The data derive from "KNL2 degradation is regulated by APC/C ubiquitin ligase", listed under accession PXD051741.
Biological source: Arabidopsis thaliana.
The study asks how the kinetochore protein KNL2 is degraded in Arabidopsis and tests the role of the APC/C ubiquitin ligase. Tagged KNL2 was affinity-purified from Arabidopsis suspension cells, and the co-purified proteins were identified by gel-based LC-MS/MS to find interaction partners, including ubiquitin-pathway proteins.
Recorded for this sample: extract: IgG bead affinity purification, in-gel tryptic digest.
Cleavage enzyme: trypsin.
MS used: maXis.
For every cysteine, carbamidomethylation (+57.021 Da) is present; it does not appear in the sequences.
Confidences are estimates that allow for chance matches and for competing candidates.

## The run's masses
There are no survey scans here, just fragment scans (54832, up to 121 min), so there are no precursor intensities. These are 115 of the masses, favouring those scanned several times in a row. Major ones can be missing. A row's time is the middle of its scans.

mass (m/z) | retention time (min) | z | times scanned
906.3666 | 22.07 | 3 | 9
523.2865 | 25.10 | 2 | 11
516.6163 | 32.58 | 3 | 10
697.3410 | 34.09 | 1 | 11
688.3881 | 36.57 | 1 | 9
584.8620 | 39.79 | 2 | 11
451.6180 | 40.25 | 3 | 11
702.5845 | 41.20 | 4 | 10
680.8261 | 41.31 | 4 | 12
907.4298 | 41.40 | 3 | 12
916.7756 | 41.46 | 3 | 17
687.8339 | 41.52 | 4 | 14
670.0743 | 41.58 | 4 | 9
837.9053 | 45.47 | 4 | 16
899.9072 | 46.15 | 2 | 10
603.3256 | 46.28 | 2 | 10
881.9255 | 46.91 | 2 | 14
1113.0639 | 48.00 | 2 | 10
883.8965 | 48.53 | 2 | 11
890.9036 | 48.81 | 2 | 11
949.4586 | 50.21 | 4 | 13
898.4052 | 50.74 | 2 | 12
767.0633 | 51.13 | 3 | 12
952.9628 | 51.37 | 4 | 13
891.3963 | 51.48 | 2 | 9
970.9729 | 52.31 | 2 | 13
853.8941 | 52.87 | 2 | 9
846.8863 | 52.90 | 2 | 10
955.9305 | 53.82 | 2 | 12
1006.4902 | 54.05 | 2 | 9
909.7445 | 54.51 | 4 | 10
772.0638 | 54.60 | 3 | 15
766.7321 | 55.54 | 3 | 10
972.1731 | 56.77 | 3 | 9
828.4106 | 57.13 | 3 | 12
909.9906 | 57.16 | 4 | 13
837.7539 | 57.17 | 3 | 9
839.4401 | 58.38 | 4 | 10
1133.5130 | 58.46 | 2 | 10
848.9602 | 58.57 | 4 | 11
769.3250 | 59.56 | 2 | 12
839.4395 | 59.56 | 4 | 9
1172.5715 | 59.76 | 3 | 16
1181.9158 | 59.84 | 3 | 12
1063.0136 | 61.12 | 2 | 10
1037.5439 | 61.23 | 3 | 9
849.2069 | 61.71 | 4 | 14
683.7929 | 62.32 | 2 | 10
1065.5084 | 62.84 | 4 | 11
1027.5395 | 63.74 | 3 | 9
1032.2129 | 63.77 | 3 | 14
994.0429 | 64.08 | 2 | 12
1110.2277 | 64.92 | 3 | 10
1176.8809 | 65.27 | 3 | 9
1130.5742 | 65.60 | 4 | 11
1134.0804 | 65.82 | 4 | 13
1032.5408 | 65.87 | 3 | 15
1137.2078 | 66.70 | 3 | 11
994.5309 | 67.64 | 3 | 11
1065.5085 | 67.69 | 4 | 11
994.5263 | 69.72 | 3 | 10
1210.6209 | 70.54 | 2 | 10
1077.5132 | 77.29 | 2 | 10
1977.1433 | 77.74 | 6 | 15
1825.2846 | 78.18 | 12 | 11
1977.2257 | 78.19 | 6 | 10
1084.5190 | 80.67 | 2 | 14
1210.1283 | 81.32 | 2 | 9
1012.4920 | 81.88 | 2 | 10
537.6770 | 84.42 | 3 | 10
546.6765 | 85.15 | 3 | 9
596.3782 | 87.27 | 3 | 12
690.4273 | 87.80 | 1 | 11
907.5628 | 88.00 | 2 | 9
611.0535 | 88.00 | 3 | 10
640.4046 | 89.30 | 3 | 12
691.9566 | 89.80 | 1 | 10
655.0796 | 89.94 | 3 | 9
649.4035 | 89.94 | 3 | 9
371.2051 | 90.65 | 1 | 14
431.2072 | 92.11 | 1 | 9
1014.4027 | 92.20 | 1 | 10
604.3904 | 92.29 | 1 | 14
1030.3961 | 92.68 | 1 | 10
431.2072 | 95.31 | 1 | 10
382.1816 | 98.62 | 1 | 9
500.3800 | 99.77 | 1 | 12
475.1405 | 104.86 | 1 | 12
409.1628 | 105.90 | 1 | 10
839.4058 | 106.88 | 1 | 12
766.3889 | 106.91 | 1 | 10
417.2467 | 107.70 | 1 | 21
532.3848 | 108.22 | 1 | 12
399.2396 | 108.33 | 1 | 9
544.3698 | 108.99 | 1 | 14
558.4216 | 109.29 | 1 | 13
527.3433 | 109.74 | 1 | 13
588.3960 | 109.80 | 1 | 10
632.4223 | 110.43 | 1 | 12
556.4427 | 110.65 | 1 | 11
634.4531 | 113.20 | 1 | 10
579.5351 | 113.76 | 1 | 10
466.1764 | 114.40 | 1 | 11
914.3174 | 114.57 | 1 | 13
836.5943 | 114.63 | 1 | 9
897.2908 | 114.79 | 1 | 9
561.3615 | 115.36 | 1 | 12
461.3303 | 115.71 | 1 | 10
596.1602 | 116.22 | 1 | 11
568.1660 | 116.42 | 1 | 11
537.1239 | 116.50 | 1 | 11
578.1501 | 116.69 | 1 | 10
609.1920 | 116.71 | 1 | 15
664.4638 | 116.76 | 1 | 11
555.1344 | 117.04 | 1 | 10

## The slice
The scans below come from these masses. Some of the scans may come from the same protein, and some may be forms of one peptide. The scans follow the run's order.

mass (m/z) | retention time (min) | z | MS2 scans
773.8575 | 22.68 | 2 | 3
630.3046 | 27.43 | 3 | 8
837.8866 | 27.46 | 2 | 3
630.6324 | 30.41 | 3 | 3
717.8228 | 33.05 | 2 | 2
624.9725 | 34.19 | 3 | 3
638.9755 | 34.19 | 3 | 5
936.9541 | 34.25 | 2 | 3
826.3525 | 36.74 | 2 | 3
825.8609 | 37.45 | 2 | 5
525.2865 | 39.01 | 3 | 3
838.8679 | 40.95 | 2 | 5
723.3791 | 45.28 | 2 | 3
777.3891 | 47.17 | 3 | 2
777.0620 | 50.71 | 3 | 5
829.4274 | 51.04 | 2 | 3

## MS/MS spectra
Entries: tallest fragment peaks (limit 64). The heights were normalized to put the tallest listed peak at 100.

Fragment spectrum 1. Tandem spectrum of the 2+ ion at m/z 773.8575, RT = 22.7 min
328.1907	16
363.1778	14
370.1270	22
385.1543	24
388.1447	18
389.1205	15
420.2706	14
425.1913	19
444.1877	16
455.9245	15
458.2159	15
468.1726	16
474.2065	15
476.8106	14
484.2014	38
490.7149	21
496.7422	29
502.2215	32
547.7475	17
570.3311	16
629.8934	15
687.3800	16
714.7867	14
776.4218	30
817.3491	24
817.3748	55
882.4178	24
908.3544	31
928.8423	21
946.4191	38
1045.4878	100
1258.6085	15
Match: SNSNVVEPM(+15.99)NHFR
Posterior probability: 85%
Assigned peaks: 502.2215 b5; 817.3748 y6; 882.4178 y7-CH4SO; 946.4191 y7; 1045.4878 y8; 1258.6085 y10

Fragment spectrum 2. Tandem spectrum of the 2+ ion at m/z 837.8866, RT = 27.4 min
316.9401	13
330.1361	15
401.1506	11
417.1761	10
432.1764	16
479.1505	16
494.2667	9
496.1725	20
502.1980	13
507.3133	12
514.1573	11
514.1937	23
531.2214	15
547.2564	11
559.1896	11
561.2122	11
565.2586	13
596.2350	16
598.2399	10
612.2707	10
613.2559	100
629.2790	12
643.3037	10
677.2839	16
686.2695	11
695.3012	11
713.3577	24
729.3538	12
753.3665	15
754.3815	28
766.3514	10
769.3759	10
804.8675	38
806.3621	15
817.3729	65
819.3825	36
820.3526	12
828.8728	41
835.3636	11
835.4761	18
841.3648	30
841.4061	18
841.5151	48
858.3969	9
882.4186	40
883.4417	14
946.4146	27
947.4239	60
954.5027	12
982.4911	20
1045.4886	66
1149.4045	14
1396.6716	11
Compared with scan 1, the neutral mass is about 128.06 Da heavier. Shared peaks include scan 1's y6, y7 and y8.
Match: QSNSNVVEPM(+15.99)NHFR
Posterior probability: 98%
Assigned peaks: 330.1361 b3; 417.1761 b4; 514.1937 b5-NH3; 531.2214 b5; 612.2707 b6-H2O; 613.2559 b6-NH3; 677.2839 b12++; 729.3538 b7; 817.3729 y6; 828.8728 parent-H2O++; 841.3648 b8-NH3; 858.3969 b8; 882.4186 y7-CH4SO; 946.4146 y7; 1045.4886 y8

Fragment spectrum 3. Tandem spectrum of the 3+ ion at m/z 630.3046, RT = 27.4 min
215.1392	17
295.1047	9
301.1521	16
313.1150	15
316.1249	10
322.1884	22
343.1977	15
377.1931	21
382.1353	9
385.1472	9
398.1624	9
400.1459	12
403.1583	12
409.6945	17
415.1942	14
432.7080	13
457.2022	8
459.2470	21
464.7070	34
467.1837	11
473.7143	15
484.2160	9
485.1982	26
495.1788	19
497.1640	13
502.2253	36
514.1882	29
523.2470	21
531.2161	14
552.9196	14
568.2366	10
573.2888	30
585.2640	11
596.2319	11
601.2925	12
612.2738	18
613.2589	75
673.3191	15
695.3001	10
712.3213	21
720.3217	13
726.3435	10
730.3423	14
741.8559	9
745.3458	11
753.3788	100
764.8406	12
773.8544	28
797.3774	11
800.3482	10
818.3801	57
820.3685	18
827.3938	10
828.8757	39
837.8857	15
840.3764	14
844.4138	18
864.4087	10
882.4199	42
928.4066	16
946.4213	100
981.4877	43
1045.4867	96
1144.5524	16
Compared with scan 2, the neutral mass is about 214.13 Da heavier. Recurring here: scan 2's y7 and y8. Moved by the same mass: scan 2's b5 to 745.3458 (b7 here).
Match: TLQSNSNVVEPM(+15.99)NHFR
Posterior probability: 99%
Assigned peaks: 215.1392 b2; 301.1521 internal SNV; 316.1249 internal NSN; 322.1884 y2; 343.1977 b3; 403.1583 internal SNSN; 415.1942 internal NSNV; 459.2470 y3; 464.7070 y7-H2O++; 473.7143 y7++; 523.2470 y8++; 573.2888 y4; 673.3191 y11++; 720.3217 y5; 730.3423 y12++; 741.8559 y13-CH4SO++; 745.3458 b7; 753.3788 y6-CH4SO; 773.8544 y13++; 800.3482 y6-NH3; 827.3938 b8-NH3; 828.8757 y14-H2O++; 837.8857 y14++; 844.4138 b8; 882.4199 y7-CH4SO; 928.4066 y7-H2O; 946.4213 y7; 981.4877 y8-CH4SO; 1045.4867 y8; 1144.5524 y9

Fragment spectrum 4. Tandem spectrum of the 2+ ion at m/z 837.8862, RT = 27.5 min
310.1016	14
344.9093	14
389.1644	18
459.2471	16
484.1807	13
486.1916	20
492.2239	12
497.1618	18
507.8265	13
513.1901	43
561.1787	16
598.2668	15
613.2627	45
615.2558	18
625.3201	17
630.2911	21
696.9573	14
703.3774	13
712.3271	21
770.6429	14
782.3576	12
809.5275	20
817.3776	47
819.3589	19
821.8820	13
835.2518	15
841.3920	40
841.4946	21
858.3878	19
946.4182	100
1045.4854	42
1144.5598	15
Same precursor as scan 2 and at about the same time. The peaks in common include that scan's b8, y6, y7 and y8.
Match: QSNSNVVEPM(+15.99)NHFR
Posterior probability: 90%
Assigned peaks: 459.2471 y3; 613.2627 b6-NH3; 630.2911 b6; 712.3271 b7-NH3; 817.3776 y6; 858.3878 b8; 946.4182 y7; 1045.4854 y8; 1144.5598 y9

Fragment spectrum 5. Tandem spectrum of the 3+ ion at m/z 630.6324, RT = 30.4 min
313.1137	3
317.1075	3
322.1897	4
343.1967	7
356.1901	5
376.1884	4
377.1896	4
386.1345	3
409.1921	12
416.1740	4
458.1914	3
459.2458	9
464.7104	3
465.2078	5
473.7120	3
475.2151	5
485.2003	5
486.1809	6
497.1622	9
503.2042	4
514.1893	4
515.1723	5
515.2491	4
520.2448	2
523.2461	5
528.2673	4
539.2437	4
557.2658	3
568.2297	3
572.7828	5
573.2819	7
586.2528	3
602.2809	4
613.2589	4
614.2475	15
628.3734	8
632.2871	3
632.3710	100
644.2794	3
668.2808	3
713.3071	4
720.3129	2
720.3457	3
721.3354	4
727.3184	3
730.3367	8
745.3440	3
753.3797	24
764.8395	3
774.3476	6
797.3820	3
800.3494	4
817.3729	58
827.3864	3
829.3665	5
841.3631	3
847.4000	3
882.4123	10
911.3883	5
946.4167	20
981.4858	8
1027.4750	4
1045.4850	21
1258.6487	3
Compared with scan 3, this peptide measures about 0.98 Da heavier. Shared peaks include scan 3's b3, y2, y3, y4, y7, y7++, y8 and y8++. Shifted by that mass, divided by the ion's charge: that scan's y13++ to 774.3476.
Match: TLQSN(+0.98)SNVVEPM(+15.99)NHFR
Posterior probability: 60%
Alternatives: TLQSNSN(+0.98)VVEPM(+15.99)NHFR 10%
Assigned peaks for the first candidate: 317.1075 internal N(+0.98)SN; 322.1897 y2; 343.1967 b3; 377.1896 y6-CH4SO++; 409.1921 y6++; 416.1740 internal N(+0.98)SNV; 459.2458 y3; 464.7104 y7-H2O++; 473.7120 y7++; 523.2461 y8++; 572.7828 y9++; 573.2819 y4; 632.2871 b6; 753.3797 y6-CH4SO; 774.3476 y13++; 800.3494 y6-NH3; 817.3729 y6; 827.3864 b8-H2O; 829.3665 y14-H2O++; 946.4167 y7; 981.4858 y8-CH4SO; 1027.4750 y8-H2O; 1045.4850 y8

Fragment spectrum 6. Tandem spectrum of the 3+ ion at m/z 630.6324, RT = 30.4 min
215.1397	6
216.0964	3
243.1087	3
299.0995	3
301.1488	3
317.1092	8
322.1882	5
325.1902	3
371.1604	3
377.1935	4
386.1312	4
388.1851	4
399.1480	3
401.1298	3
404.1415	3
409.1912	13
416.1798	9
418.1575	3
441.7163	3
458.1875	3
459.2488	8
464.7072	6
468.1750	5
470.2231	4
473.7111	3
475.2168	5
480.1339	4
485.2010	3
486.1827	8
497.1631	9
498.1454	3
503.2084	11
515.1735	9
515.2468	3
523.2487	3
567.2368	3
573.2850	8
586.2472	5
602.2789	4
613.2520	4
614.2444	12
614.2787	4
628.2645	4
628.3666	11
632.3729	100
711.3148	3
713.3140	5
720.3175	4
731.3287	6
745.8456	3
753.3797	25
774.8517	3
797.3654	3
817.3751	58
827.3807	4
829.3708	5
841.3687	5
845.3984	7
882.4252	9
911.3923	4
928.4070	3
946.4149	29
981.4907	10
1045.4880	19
Against scan 3, the neutral mass is about 0.98 Da heavier. Recurring here: that scan's y2, y3, y4, y5, y7, y7++, y8 and y8++. Shifted by that mass: scan 3's b8 to 845.3984.
Match: TLQSN(+0.98)SNVVEPM(+15.99)NHFR
Posterior probability: 50%
Alternatives: TLQSNSN(+0.98)VVEPM(+15.99)NHFR 35%; TLQ(+0.98)SNSNVVEPM(+15.99)NHFR 10%
Assigned peaks for the first candidate: 215.1397 b2; 299.0995 internal N(+0.98)SN-H2O; 301.1488 internal SNV; 317.1092 internal N(+0.98)SN; 322.1882 y2; 325.1902 b3-H2O; 377.1935 y6-CH4SO++; 404.1415 internal SN(+0.98)SN; 409.1912 y6++; 416.1798 internal N(+0.98)SNV; 418.1575 internal QSN(+0.98)S; 441.7163 y7-CH4SO++; 459.2488 y3; 464.7072 y7-H2O++; 473.7111 y7++; 523.2487 y8++; 573.2850 y4; 614.2787 b6-H2O; 720.3175 y5; 753.3797 y6-CH4SO; 817.3751 y6; 827.3807 b8-H2O; 829.3708 y14-H2O++; 845.3984 b8; 882.4252 y7-CH4SO; 928.4070 y7-H2O; 946.4149 y7; 981.4907 y8-CH4SO; 1045.4880 y8

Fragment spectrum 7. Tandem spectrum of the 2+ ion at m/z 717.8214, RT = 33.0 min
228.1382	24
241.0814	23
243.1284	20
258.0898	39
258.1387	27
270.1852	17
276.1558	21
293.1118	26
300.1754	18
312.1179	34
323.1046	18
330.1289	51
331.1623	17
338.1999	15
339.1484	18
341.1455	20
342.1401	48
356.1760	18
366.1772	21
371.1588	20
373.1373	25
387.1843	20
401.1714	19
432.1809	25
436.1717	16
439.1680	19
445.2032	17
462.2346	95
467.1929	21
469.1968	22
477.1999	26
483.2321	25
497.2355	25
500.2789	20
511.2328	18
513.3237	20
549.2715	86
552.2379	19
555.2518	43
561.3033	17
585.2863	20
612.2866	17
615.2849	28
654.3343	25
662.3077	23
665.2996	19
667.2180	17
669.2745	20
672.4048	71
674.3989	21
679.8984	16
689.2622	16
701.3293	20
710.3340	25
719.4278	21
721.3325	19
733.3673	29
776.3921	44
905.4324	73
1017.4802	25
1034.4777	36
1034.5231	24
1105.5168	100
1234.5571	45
Match: AEEAEENLSWEK
Posterior probability: 99%
Assigned peaks: 276.1558 y2; 312.1179 b3-H2O; 330.1289 b3; 373.1373 internal EEN; 445.2032 y3-NH3; 462.2346 y3; 549.2715 y4; 776.3921 y6; 905.4324 y7; 1034.4777 y8; 1105.5168 y9; 1234.5571 y10

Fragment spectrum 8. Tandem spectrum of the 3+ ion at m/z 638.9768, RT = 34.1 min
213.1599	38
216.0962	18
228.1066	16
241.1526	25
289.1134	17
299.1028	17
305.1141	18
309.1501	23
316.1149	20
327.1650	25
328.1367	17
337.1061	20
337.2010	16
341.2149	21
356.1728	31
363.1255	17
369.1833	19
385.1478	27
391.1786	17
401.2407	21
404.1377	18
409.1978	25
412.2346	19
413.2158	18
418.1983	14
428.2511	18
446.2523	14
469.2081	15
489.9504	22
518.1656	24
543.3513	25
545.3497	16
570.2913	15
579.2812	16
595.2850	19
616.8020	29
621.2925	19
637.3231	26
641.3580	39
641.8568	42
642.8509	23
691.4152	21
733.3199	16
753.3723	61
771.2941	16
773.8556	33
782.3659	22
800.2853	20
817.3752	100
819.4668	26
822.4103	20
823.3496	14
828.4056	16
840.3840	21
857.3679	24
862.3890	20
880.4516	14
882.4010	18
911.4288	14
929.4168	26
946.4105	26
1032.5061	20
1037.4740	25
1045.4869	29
Match: (+26.02)-TLQSNSNVVEPM(+15.99)NHFR
Posterior probability: 35%
Assigned peaks: 213.1599 a2; 241.1526 b2; 289.1134 internal SNS; 341.2149 a3; 409.1978 y6++; 570.2913 b5; 621.2925 y10-NH3++; 753.3723 y6-CH4SO; 773.8556 y13++; 817.3752 y6; 862.3890 b15-NH3++; 946.4105 y7; 1045.4869 y8

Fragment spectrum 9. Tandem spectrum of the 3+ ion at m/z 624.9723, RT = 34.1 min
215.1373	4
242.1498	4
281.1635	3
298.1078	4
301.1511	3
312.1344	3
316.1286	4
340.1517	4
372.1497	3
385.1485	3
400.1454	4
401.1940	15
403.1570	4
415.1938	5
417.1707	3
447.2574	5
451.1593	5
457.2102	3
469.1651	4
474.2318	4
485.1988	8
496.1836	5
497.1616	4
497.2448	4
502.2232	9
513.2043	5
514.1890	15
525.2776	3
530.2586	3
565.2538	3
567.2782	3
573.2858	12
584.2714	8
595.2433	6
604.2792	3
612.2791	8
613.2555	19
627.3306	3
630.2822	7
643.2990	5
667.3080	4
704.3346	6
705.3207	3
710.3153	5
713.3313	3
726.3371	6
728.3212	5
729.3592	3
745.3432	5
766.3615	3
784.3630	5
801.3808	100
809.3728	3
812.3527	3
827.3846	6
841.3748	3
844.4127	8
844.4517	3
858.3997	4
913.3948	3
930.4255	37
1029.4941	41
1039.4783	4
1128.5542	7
Compared with scan 3, the neutral mass is about 16.00 Da lighter. Recurring here: scan 3's b2, b7, b8 and y4. Moved by the same mass: scan 3's y5 to 704.3346, y7 to 930.4255, y8 to 1029.4941, y9 to 1128.5542.
Match: TLQSNSNVVEPMNHFR
Posterior probability: 90%
Assigned peaks: 215.1373 b2; 242.1498 internal LQ; 301.1511 internal SNV; 401.1940 y6++; 403.1570 internal SNSN; 415.1938 internal NSNV; 417.1707 internal QSNS; 457.2102 y7-NH3++; 573.2858 y4; 704.3346 y5; 713.3313 y12-H2O++; 728.3212 b7-NH3; 745.3432 b7; 784.3630 y6-NH3; 801.3808 y6; 827.3846 b8-NH3; 841.3748 b15-NH3++; 844.4127 b8; 913.3948 y7-NH3; 930.4255 y7; 1029.4941 y8; 1128.5542 y9

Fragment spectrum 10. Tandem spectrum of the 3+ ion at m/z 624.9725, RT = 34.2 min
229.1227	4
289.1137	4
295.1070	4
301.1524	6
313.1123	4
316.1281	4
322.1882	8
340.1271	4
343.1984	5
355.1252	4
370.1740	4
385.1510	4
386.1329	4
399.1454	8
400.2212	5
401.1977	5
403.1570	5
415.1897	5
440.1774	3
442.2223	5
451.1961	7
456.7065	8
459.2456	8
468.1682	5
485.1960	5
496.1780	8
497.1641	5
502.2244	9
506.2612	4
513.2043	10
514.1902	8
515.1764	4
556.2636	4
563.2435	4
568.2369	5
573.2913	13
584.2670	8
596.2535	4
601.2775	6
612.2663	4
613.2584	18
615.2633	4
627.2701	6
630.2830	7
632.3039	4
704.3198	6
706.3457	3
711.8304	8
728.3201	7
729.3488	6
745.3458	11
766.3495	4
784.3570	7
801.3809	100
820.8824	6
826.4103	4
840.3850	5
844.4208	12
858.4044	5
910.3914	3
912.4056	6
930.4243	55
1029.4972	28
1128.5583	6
Same precursor as scan 9 and at about the same time. Shared peaks include that scan's b8, y4, y5, y6, y6++, y7, y8 and y9.
Match: TLQSNSNVVEPMNHFR
Posterior probability: 99%
Assigned peaks: 289.1137 internal SNS; 301.1524 internal SNV; 316.1281 internal NSN; 322.1882 y2; 343.1984 b3; 400.2212 internal SNVV; 401.1977 y6++; 403.1570 internal SNSN; 442.2223 y3-NH3; 456.7065 y7-H2O++; 459.2456 y3; 556.2636 y4-NH3; 573.2913 y4; 627.2701 internal PMNHF; 704.3198 y5; 728.3201 b7-NH3; 745.3458 b7; 784.3570 y6-NH3; 801.3809 y6; 820.8824 y14-H2O++; 826.4103 b8-H2O; 844.4208 b8; 912.4056 y7-H2O; 930.4243 y7; 1029.4972 y8; 1128.5583 y9

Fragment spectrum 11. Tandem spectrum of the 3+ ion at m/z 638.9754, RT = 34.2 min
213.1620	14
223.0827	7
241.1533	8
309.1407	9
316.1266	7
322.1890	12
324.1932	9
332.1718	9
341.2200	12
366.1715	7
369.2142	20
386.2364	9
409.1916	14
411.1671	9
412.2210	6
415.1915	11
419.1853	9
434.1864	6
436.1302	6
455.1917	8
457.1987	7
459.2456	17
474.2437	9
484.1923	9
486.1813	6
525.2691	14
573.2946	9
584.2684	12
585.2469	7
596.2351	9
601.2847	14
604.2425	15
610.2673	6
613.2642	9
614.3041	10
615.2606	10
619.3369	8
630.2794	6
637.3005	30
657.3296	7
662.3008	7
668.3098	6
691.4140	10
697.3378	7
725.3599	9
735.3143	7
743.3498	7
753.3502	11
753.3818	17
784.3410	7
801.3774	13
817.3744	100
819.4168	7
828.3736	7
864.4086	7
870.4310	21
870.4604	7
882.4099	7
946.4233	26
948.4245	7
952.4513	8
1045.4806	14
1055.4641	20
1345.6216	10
Compared with scan 3, the neutral mass is about 26.01 Da heavier. The peaks in common include scan 3's y2, y3, y4, y7 and y8. Moved by the same mass: scan 3's b2 to 241.1533, b3 to 369.2142, b8 to 870.4310.
Match: (+26.02)-TLQSNSNVVEPM(+15.99)NHFR
Posterior probability: 85%
Assigned peaks: 213.1620 a2; 241.1533 b2; 316.1266 internal NSN; 322.1890 y2; 341.2200 a3; 369.2142 b3; 409.1916 y6++; 415.1915 internal NSNV; 459.2456 y3; 573.2946 y4; 657.3296 b6; 753.3502 b7-H2O; 753.3818 y6-CH4SO; 817.3744 y6; 870.4310 b8; 946.4233 y7; 1045.4806 y8; 1345.6216 y11

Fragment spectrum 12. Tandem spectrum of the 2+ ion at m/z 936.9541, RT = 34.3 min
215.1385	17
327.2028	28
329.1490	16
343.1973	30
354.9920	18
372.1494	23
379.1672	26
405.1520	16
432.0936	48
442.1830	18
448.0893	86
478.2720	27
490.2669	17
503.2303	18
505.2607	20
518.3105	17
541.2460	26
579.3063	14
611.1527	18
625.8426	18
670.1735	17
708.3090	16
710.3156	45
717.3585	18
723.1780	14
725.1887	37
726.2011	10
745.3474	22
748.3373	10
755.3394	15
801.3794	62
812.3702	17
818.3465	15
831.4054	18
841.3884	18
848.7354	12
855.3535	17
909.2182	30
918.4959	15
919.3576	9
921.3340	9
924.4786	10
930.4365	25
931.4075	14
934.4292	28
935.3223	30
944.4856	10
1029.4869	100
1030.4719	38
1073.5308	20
The same neutral mass as scan 9, at another charge and at about the same time. Shared peaks include scan 9's b2, b7, y6 and y8.
Match: TLQSNSNVVEPMNHFR
Posterior probability: 90%
Assigned peaks: 215.1385 b2; 343.1973 b3; 745.3474 b7; 801.3794 y6; 841.3884 b15-NH3++; 1029.4869 y8

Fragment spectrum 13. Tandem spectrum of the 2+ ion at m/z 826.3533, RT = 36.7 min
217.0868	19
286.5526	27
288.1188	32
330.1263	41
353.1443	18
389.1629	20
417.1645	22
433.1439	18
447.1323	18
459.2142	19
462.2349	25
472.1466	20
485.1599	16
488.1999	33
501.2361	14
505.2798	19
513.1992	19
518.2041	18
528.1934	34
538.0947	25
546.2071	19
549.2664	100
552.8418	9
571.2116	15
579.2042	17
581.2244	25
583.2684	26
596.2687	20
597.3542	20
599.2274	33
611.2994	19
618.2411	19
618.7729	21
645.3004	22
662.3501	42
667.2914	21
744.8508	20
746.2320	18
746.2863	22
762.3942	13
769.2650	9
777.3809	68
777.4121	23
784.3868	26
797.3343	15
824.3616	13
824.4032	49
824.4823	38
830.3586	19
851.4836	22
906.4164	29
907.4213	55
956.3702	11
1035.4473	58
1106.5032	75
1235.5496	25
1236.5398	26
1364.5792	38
Match: SEAEEAEEN(+0.98)LSWEK
Posterior probability: 99%
Assigned peaks: 288.1188 b3; 417.1645 b4; 462.2349 y3; 528.1934 b5-H2O; 546.2071 b5; 549.2664 y4; 599.2274 b6-H2O; 662.3501 y5; 746.2863 b7; 777.3809 y6; 906.4164 y7; 1035.4473 y8; 1106.5032 y9; 1235.5496 y10; 1364.5792 y11

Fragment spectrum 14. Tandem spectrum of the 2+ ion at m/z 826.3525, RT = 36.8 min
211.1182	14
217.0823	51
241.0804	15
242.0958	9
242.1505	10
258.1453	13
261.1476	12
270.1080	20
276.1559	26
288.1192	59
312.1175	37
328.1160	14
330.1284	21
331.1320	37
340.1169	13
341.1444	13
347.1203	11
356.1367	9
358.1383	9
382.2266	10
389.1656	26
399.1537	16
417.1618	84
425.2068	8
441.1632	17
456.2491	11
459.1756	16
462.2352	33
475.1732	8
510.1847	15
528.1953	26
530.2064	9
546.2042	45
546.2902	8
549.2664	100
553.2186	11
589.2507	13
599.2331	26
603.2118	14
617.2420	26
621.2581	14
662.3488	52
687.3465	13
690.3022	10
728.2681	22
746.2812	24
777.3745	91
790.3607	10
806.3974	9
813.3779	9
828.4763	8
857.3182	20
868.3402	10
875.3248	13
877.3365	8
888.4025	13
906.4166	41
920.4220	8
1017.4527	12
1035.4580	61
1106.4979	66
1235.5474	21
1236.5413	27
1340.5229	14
Same precursor as scan 13 and at about the same time. The peaks in common include that scan's y3, y4, y5, y6, y7, y8, y9 and y10.
Match: SEAEEAEEN(+0.98)LSWEK
Posterior probability: 99%
Assigned peaks: 217.0823 b2; 258.1453 y2-H2O; 270.1080 b3-H2O; 276.1559 y2; 288.1192 b3; 312.1175 internal EAE-H2O; 330.1284 internal EAE; 389.1656 a4; 399.1537 b4-H2O; 417.1618 b4; 459.1756 internal EAEE; 462.2352 y3; 528.1953 b5-H2O; 546.2042 b5; 549.2664 y4; 589.2507 a6; 599.2331 b6-H2O; 617.2420 b6; 662.3488 y5; 728.2681 b7-H2O; 746.2812 b7; 777.3745 y6; 857.3182 b8-H2O; 875.3248 b8; 888.4025 y7-H2O; 906.4166 y7; 1017.4527 y8-H2O; 1035.4580 y8; 1106.4979 y9; 1235.5474 y10; 1236.5413 y10 iso1

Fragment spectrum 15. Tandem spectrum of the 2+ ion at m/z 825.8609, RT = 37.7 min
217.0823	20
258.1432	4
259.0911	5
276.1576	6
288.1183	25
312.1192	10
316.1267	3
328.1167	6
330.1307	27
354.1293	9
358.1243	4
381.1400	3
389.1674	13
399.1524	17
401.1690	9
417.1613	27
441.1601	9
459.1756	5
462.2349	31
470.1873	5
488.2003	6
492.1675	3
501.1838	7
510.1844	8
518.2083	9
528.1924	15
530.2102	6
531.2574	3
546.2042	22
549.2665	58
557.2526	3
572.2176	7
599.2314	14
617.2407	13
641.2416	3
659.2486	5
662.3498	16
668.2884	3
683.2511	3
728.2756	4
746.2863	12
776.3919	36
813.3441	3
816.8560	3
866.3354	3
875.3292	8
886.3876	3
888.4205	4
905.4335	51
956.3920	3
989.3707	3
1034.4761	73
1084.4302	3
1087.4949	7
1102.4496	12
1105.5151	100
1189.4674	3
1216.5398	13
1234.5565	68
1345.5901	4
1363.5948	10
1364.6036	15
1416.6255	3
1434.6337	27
Against scan 14, this peptide measures about 0.98 Da lighter. Shared peaks include that scan's b5, b6, b7, b8, y2, y3, y4 and y5. Shifted by that mass: that scan's y6 to 776.3919, y7 to 905.4335, y8 to 1034.4761, y9 to 1105.5151, y10 to 1234.5565.
Match: SEAEEAEENLSWEK
Posterior probability: 99%
Assigned peaks: 217.0823 b2; 258.1432 y2-H2O; 259.0911 internal EE; 276.1576 y2; 288.1183 b3; 312.1192 internal EAE-H2O; 316.1267 internal WE; 330.1307 internal EAE; 389.1674 a4; 399.1524 b4-H2O; 401.1690 internal AEEA; 417.1613 b4; 462.2349 y3; 518.2083 a5; 528.1924 b5-H2O; 531.2574 y4-H2O; 546.2042 b5; 549.2665 y4; 599.2314 b6-H2O; 617.2407 b6; 662.3498 y5; 728.2756 b7-H2O; 746.2863 b7; 776.3919 y6; 816.8560 parent-H2O++; 875.3292 b8; 905.4335 y7; 989.3707 b9; 1034.4761 y8; 1084.4302 b10-H2O; 1087.4949 y9-H2O; 1102.4496 b10; 1105.5151 y9; 1216.5398 y10-H2O; 1234.5565 y10; 1345.5901 y11-H2O; 1363.5948 y11; 1364.6036 y11 iso1; 1416.6255 y12-H2O; 1434.6337 y12

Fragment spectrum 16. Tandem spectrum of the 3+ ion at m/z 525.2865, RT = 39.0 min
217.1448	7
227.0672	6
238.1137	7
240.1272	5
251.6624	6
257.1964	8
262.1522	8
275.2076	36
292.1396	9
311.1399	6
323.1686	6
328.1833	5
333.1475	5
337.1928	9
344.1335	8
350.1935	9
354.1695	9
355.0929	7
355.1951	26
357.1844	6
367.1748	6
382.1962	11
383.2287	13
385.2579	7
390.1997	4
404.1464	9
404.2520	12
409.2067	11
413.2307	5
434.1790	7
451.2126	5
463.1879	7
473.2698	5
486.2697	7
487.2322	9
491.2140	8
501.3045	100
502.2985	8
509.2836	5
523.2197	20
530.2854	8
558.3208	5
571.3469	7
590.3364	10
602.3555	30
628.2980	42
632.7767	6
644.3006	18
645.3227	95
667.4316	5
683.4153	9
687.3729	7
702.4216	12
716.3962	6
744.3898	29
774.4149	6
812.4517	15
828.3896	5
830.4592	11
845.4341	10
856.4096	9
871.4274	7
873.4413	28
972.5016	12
Match: (+26.02)-KIDFDVEVTPEKK
Posterior probability: 80%
Assigned peaks: 257.1964 y2-H2O; 275.2076 y2; 323.1686 b5++; 355.1951 internal PEK; 383.2287 b3; 404.2520 y3; 491.2140 internal IDFD; 501.3045 y4; 602.3555 y5; 628.2980 b5-NH3; 645.3227 b5; 683.4153 y6-H2O; 716.3962 a6; 744.3898 b6; 812.4517 y7-H2O; 830.4592 y7; 845.4341 a7; 856.4096 b7-NH3; 873.4413 b7; 972.5016 b8

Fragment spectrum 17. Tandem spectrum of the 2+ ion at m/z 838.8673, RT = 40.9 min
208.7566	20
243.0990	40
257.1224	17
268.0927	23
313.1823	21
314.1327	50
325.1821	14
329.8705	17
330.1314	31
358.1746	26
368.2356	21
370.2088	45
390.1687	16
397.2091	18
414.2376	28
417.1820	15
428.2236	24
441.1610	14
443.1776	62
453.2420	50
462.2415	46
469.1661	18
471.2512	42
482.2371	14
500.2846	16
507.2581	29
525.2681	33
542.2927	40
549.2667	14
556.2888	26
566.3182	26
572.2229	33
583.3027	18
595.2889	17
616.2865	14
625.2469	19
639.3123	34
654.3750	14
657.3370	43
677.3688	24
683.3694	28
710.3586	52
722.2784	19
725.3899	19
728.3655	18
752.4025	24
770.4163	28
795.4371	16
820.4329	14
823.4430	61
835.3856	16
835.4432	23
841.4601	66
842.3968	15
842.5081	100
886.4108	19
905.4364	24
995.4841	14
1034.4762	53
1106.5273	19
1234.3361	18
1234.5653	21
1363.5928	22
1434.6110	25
Compared with scan 15, the neutral mass is about 26.01 Da heavier. Recurring here: that scan's y3, y4, y7, y8, y10, y11 and y12. Moved by the same mass: scan 15's b2 to 243.0990, b3 to 314.1327, b4 to 443.1776, b5 to 572.2229.
Match: (+26.02)-SEAEEAEENLSWEK
Posterior probability: 85%
Assigned peaks: 243.0990 b2; 314.1327 b3; 330.1314 internal EAE; 443.1776 b4; 462.2415 y3; 549.2667 y4; 572.2229 b5; 625.2469 b6-H2O; 905.4364 y7; 1034.4762 y8; 1234.5653 y10; 1363.5928 y11; 1434.6110 y12

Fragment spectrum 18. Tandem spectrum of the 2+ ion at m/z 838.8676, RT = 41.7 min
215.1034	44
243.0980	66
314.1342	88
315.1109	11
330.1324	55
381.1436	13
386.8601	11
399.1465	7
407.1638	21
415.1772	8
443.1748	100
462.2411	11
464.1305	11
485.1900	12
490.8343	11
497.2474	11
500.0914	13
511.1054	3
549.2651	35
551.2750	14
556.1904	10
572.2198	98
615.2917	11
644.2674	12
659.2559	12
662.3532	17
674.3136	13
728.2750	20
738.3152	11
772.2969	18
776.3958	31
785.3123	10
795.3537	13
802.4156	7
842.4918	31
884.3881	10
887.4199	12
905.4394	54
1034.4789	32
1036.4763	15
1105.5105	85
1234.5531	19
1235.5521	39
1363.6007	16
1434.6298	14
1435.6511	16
The same precursor as scan 17. Recurring here: scan 17's b5, y3, y4, y7, y8, y10, y11 and y12.
Match: (+26.02)-SEAEEAEENLSWEK
Posterior probability: 90%
Assigned peaks: 215.1034 a2; 243.0980 b2; 314.1342 b3; 330.1324 internal EAE; 443.1748 b4; 462.2411 y3; 549.2651 y4; 572.2198 b5; 662.3532 y5; 772.2969 b7; 776.3958 y6; 887.4199 y7-H2O; 905.4394 y7; 1034.4789 y8; 1105.5105 y9; 1234.5531 y10; 1363.6007 y11; 1434.6298 y12

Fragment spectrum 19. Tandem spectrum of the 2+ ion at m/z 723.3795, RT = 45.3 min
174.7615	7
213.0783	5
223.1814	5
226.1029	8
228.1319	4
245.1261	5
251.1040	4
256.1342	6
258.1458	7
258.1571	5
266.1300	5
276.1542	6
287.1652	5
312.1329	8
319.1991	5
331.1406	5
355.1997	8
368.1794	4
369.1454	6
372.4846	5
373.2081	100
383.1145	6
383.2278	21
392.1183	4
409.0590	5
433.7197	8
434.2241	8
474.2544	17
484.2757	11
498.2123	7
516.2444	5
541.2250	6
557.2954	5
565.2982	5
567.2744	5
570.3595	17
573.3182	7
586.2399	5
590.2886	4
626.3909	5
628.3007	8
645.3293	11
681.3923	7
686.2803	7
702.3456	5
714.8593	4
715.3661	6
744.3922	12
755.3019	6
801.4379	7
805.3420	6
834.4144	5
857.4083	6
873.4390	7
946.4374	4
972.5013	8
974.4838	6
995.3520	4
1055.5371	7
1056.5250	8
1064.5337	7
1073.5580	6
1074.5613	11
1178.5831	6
Match: (+26.02)-KIDFDVEVTPEK
Posterior probability: 60%
Assigned peaks: 258.1458 y2-H2O; 276.1542 y2; 355.1997 y3-H2O; 373.2081 y3; 383.2278 b3; 474.2544 y4; 573.3182 y5; 628.3007 b5-NH3; 645.3293 b5; 714.8593 parent-NH3++; 715.3661 parent-NH3++ iso1; 744.3922 b6; 801.4379 y7; 873.4390 b7; 972.5013 b8; 1055.5371 b9-H2O; 1056.5250 b9-NH3; 1073.5580 b9

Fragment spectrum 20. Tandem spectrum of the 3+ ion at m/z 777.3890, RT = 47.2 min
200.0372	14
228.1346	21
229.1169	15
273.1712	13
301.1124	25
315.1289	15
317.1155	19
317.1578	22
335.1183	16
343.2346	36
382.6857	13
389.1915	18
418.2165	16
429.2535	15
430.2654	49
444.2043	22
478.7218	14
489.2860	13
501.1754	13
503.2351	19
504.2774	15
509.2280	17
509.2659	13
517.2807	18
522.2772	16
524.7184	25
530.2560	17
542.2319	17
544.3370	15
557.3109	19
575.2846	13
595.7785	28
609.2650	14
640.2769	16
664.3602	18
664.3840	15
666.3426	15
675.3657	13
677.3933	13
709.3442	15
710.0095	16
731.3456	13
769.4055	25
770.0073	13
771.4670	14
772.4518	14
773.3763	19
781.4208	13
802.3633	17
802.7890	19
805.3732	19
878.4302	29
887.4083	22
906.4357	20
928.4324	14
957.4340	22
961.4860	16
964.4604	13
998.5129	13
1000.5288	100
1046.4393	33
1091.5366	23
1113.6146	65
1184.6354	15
Match: SNDVEKDVCVAINN(+0.98)EVISPVK
Posterior probability: 40%
Alternatives: SNDVEKDVCVAIN(+0.98)NEVISPVK 30%
Assigned peaks for the first candidate: 317.1155 b3; 343.2346 y3; 430.2654 y4; 444.2043 b8++; 557.3109 y10++; 609.2650 b11++; 771.4670 y7; 887.4083 b8; 998.5129 y18-H2O++; 1000.5288 y9; 1113.6146 y10; 1184.6354 y11

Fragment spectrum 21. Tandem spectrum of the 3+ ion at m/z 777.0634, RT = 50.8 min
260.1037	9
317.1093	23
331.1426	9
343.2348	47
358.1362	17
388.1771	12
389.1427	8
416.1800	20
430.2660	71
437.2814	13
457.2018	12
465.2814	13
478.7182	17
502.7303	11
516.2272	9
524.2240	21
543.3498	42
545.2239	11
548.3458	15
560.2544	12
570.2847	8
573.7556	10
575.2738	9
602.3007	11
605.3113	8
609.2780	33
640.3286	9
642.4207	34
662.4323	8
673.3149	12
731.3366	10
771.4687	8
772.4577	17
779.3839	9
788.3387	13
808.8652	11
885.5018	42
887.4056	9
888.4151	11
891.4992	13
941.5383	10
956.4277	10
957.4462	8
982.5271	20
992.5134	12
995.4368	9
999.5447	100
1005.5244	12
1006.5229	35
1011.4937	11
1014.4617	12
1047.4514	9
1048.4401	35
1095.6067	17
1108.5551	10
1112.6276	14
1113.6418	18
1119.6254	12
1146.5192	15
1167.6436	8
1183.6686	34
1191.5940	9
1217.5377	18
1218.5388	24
Match: SNDVEKDVCVAINNEVISPVK
Posterior probability: 99%
Assigned peaks: 317.1093 b3; 331.1426 internal CVA; 343.2348 y3; 358.1362 internal NNE; 416.1800 b4; 430.2660 y4; 457.2018 internal NNEV; 524.2240 b9++; 543.3498 y5; 545.2239 b5; 573.7556 b10++; 609.2780 b11++; 642.4207 y6; 673.3149 b6; 771.4687 y7; 788.3387 b7; 885.5018 y8; 887.4056 b8; 982.5271 y9-NH3; 999.5447 y9; 1047.4514 b9; 1095.6067 y10-NH3; 1112.6276 y10; 1146.5192 b10; 1183.6686 y11; 1217.5377 b11; 1218.5388 b11 iso1

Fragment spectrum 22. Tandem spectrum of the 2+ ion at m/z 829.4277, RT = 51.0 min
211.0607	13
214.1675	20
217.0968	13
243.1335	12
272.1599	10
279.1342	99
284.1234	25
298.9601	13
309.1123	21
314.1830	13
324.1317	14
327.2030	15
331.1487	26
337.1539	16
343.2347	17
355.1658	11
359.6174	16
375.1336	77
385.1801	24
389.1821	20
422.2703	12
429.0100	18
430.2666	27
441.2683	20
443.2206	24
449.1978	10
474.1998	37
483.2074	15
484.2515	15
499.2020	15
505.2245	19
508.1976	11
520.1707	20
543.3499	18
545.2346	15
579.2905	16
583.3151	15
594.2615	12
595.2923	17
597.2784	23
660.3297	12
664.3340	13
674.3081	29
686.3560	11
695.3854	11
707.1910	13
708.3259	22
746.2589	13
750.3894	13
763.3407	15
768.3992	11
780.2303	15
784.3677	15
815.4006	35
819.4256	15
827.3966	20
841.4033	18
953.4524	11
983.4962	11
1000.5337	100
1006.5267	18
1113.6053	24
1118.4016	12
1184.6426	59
Compared with scan 21, the neutral mass is about 671.33 Da lighter. The peaks in common include that scan's y3, y4 and y5.
Match: DVCVAINN(+0.98)EVISPVK
Posterior probability: 55%
Alternatives: DVCVAIN(+0.98)NEVISPVK 40%
Assigned peaks for the first candidate: 343.2347 y3; 375.1336 b3; 430.2666 y4; 474.1998 b4; 543.3499 y5; 545.2346 b5; 983.4962 y9-NH3; 1000.5337 y9; 1113.6053 y10; 1184.6426 y11

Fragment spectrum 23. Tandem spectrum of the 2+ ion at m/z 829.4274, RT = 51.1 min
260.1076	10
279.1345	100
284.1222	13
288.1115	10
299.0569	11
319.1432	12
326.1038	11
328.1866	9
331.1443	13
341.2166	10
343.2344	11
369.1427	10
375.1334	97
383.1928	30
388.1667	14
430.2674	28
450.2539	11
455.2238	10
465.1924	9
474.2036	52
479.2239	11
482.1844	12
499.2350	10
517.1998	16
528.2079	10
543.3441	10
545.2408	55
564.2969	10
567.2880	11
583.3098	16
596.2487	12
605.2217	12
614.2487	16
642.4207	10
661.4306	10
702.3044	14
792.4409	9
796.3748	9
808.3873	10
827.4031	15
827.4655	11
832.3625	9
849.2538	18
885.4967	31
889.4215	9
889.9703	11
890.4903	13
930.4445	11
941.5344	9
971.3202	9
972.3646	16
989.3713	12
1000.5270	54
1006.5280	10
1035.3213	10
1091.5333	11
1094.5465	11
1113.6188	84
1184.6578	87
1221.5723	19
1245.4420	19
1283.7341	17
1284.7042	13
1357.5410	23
Against scan 21, the neutral mass is about 671.33 Da lighter. Recurring here: that scan's y3, y4, y6 and y8.
Match: DVCVAIN(+0.98)NEVISPVK
Posterior probability: 95%
Assigned peaks: 260.1076 internal VC; 331.1443 internal CVA; 343.2344 y3; 375.1334 b3; 430.2674 y4; 474.2036 b4; 545.2408 b5; 642.4207 y6; 885.4967 y8; 1000.5270 y9; 1113.6188 y10; 1184.6578 y11; 1283.7341 y12

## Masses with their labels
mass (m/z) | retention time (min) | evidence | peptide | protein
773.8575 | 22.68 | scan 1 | SNSNVVEPM(+15.99)NHFR | KNL2
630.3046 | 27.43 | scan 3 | TLQSNSNVVEPM(+15.99)NHFR | KNL2
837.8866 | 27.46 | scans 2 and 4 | QSNSNVVEPM(+15.99)NHFR | KNL2
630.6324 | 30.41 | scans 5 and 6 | TLQSN(+0.98)SNVVEPM(+15.99)NHFR (uncertain) | KNL2, if the peptide is right
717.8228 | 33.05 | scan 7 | AEEAEENLSWEK | KNL2
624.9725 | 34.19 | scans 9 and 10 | TLQSNSNVVEPMNHFR | KNL2
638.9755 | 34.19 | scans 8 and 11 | (+26.02)-TLQSNSNVVEPM(+15.99)NHFR | KNL2
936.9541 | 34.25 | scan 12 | TLQSNSNVVEPMNHFR | KNL2
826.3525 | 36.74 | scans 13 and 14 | SEAEEAEEN(+0.98)LSWEK | KNL2
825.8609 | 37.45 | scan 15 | SEAEEAEENLSWEK | KNL2
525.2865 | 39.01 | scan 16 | (+26.02)-KIDFDVEVTPEKK (uncertain) | KNL2, if the peptide is right
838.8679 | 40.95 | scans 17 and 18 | (+26.02)-SEAEEAEENLSWEK | KNL2
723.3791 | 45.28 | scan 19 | (+26.02)-KIDFDVEVTPEK (uncertain) | KNL2, if the peptide is right
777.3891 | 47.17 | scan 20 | SNDVEKDVCVAINN(+0.98)EVISPVK (only a guess) | KNL2, if the peptide is right
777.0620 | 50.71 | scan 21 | SNDVEKDVCVAINNEVISPVK | KNL2
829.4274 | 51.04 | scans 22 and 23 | DVCVAIN(+0.98)NEVISPVK | KNL2

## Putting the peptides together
- Scans 1, 2, 3, 4, 6, 7, 9, 10, 11, 12, 13, 14, 15, 17, 18, 21, 22 and 23: 7 peptides of Kinetochore-associated protein KNL-2 homolog (KNL2, F4KCE9). These scans cover residues 404-424 and 478-507 of its 598 residues. Scans 5, 8, 16, 19 and 20 may belong here too.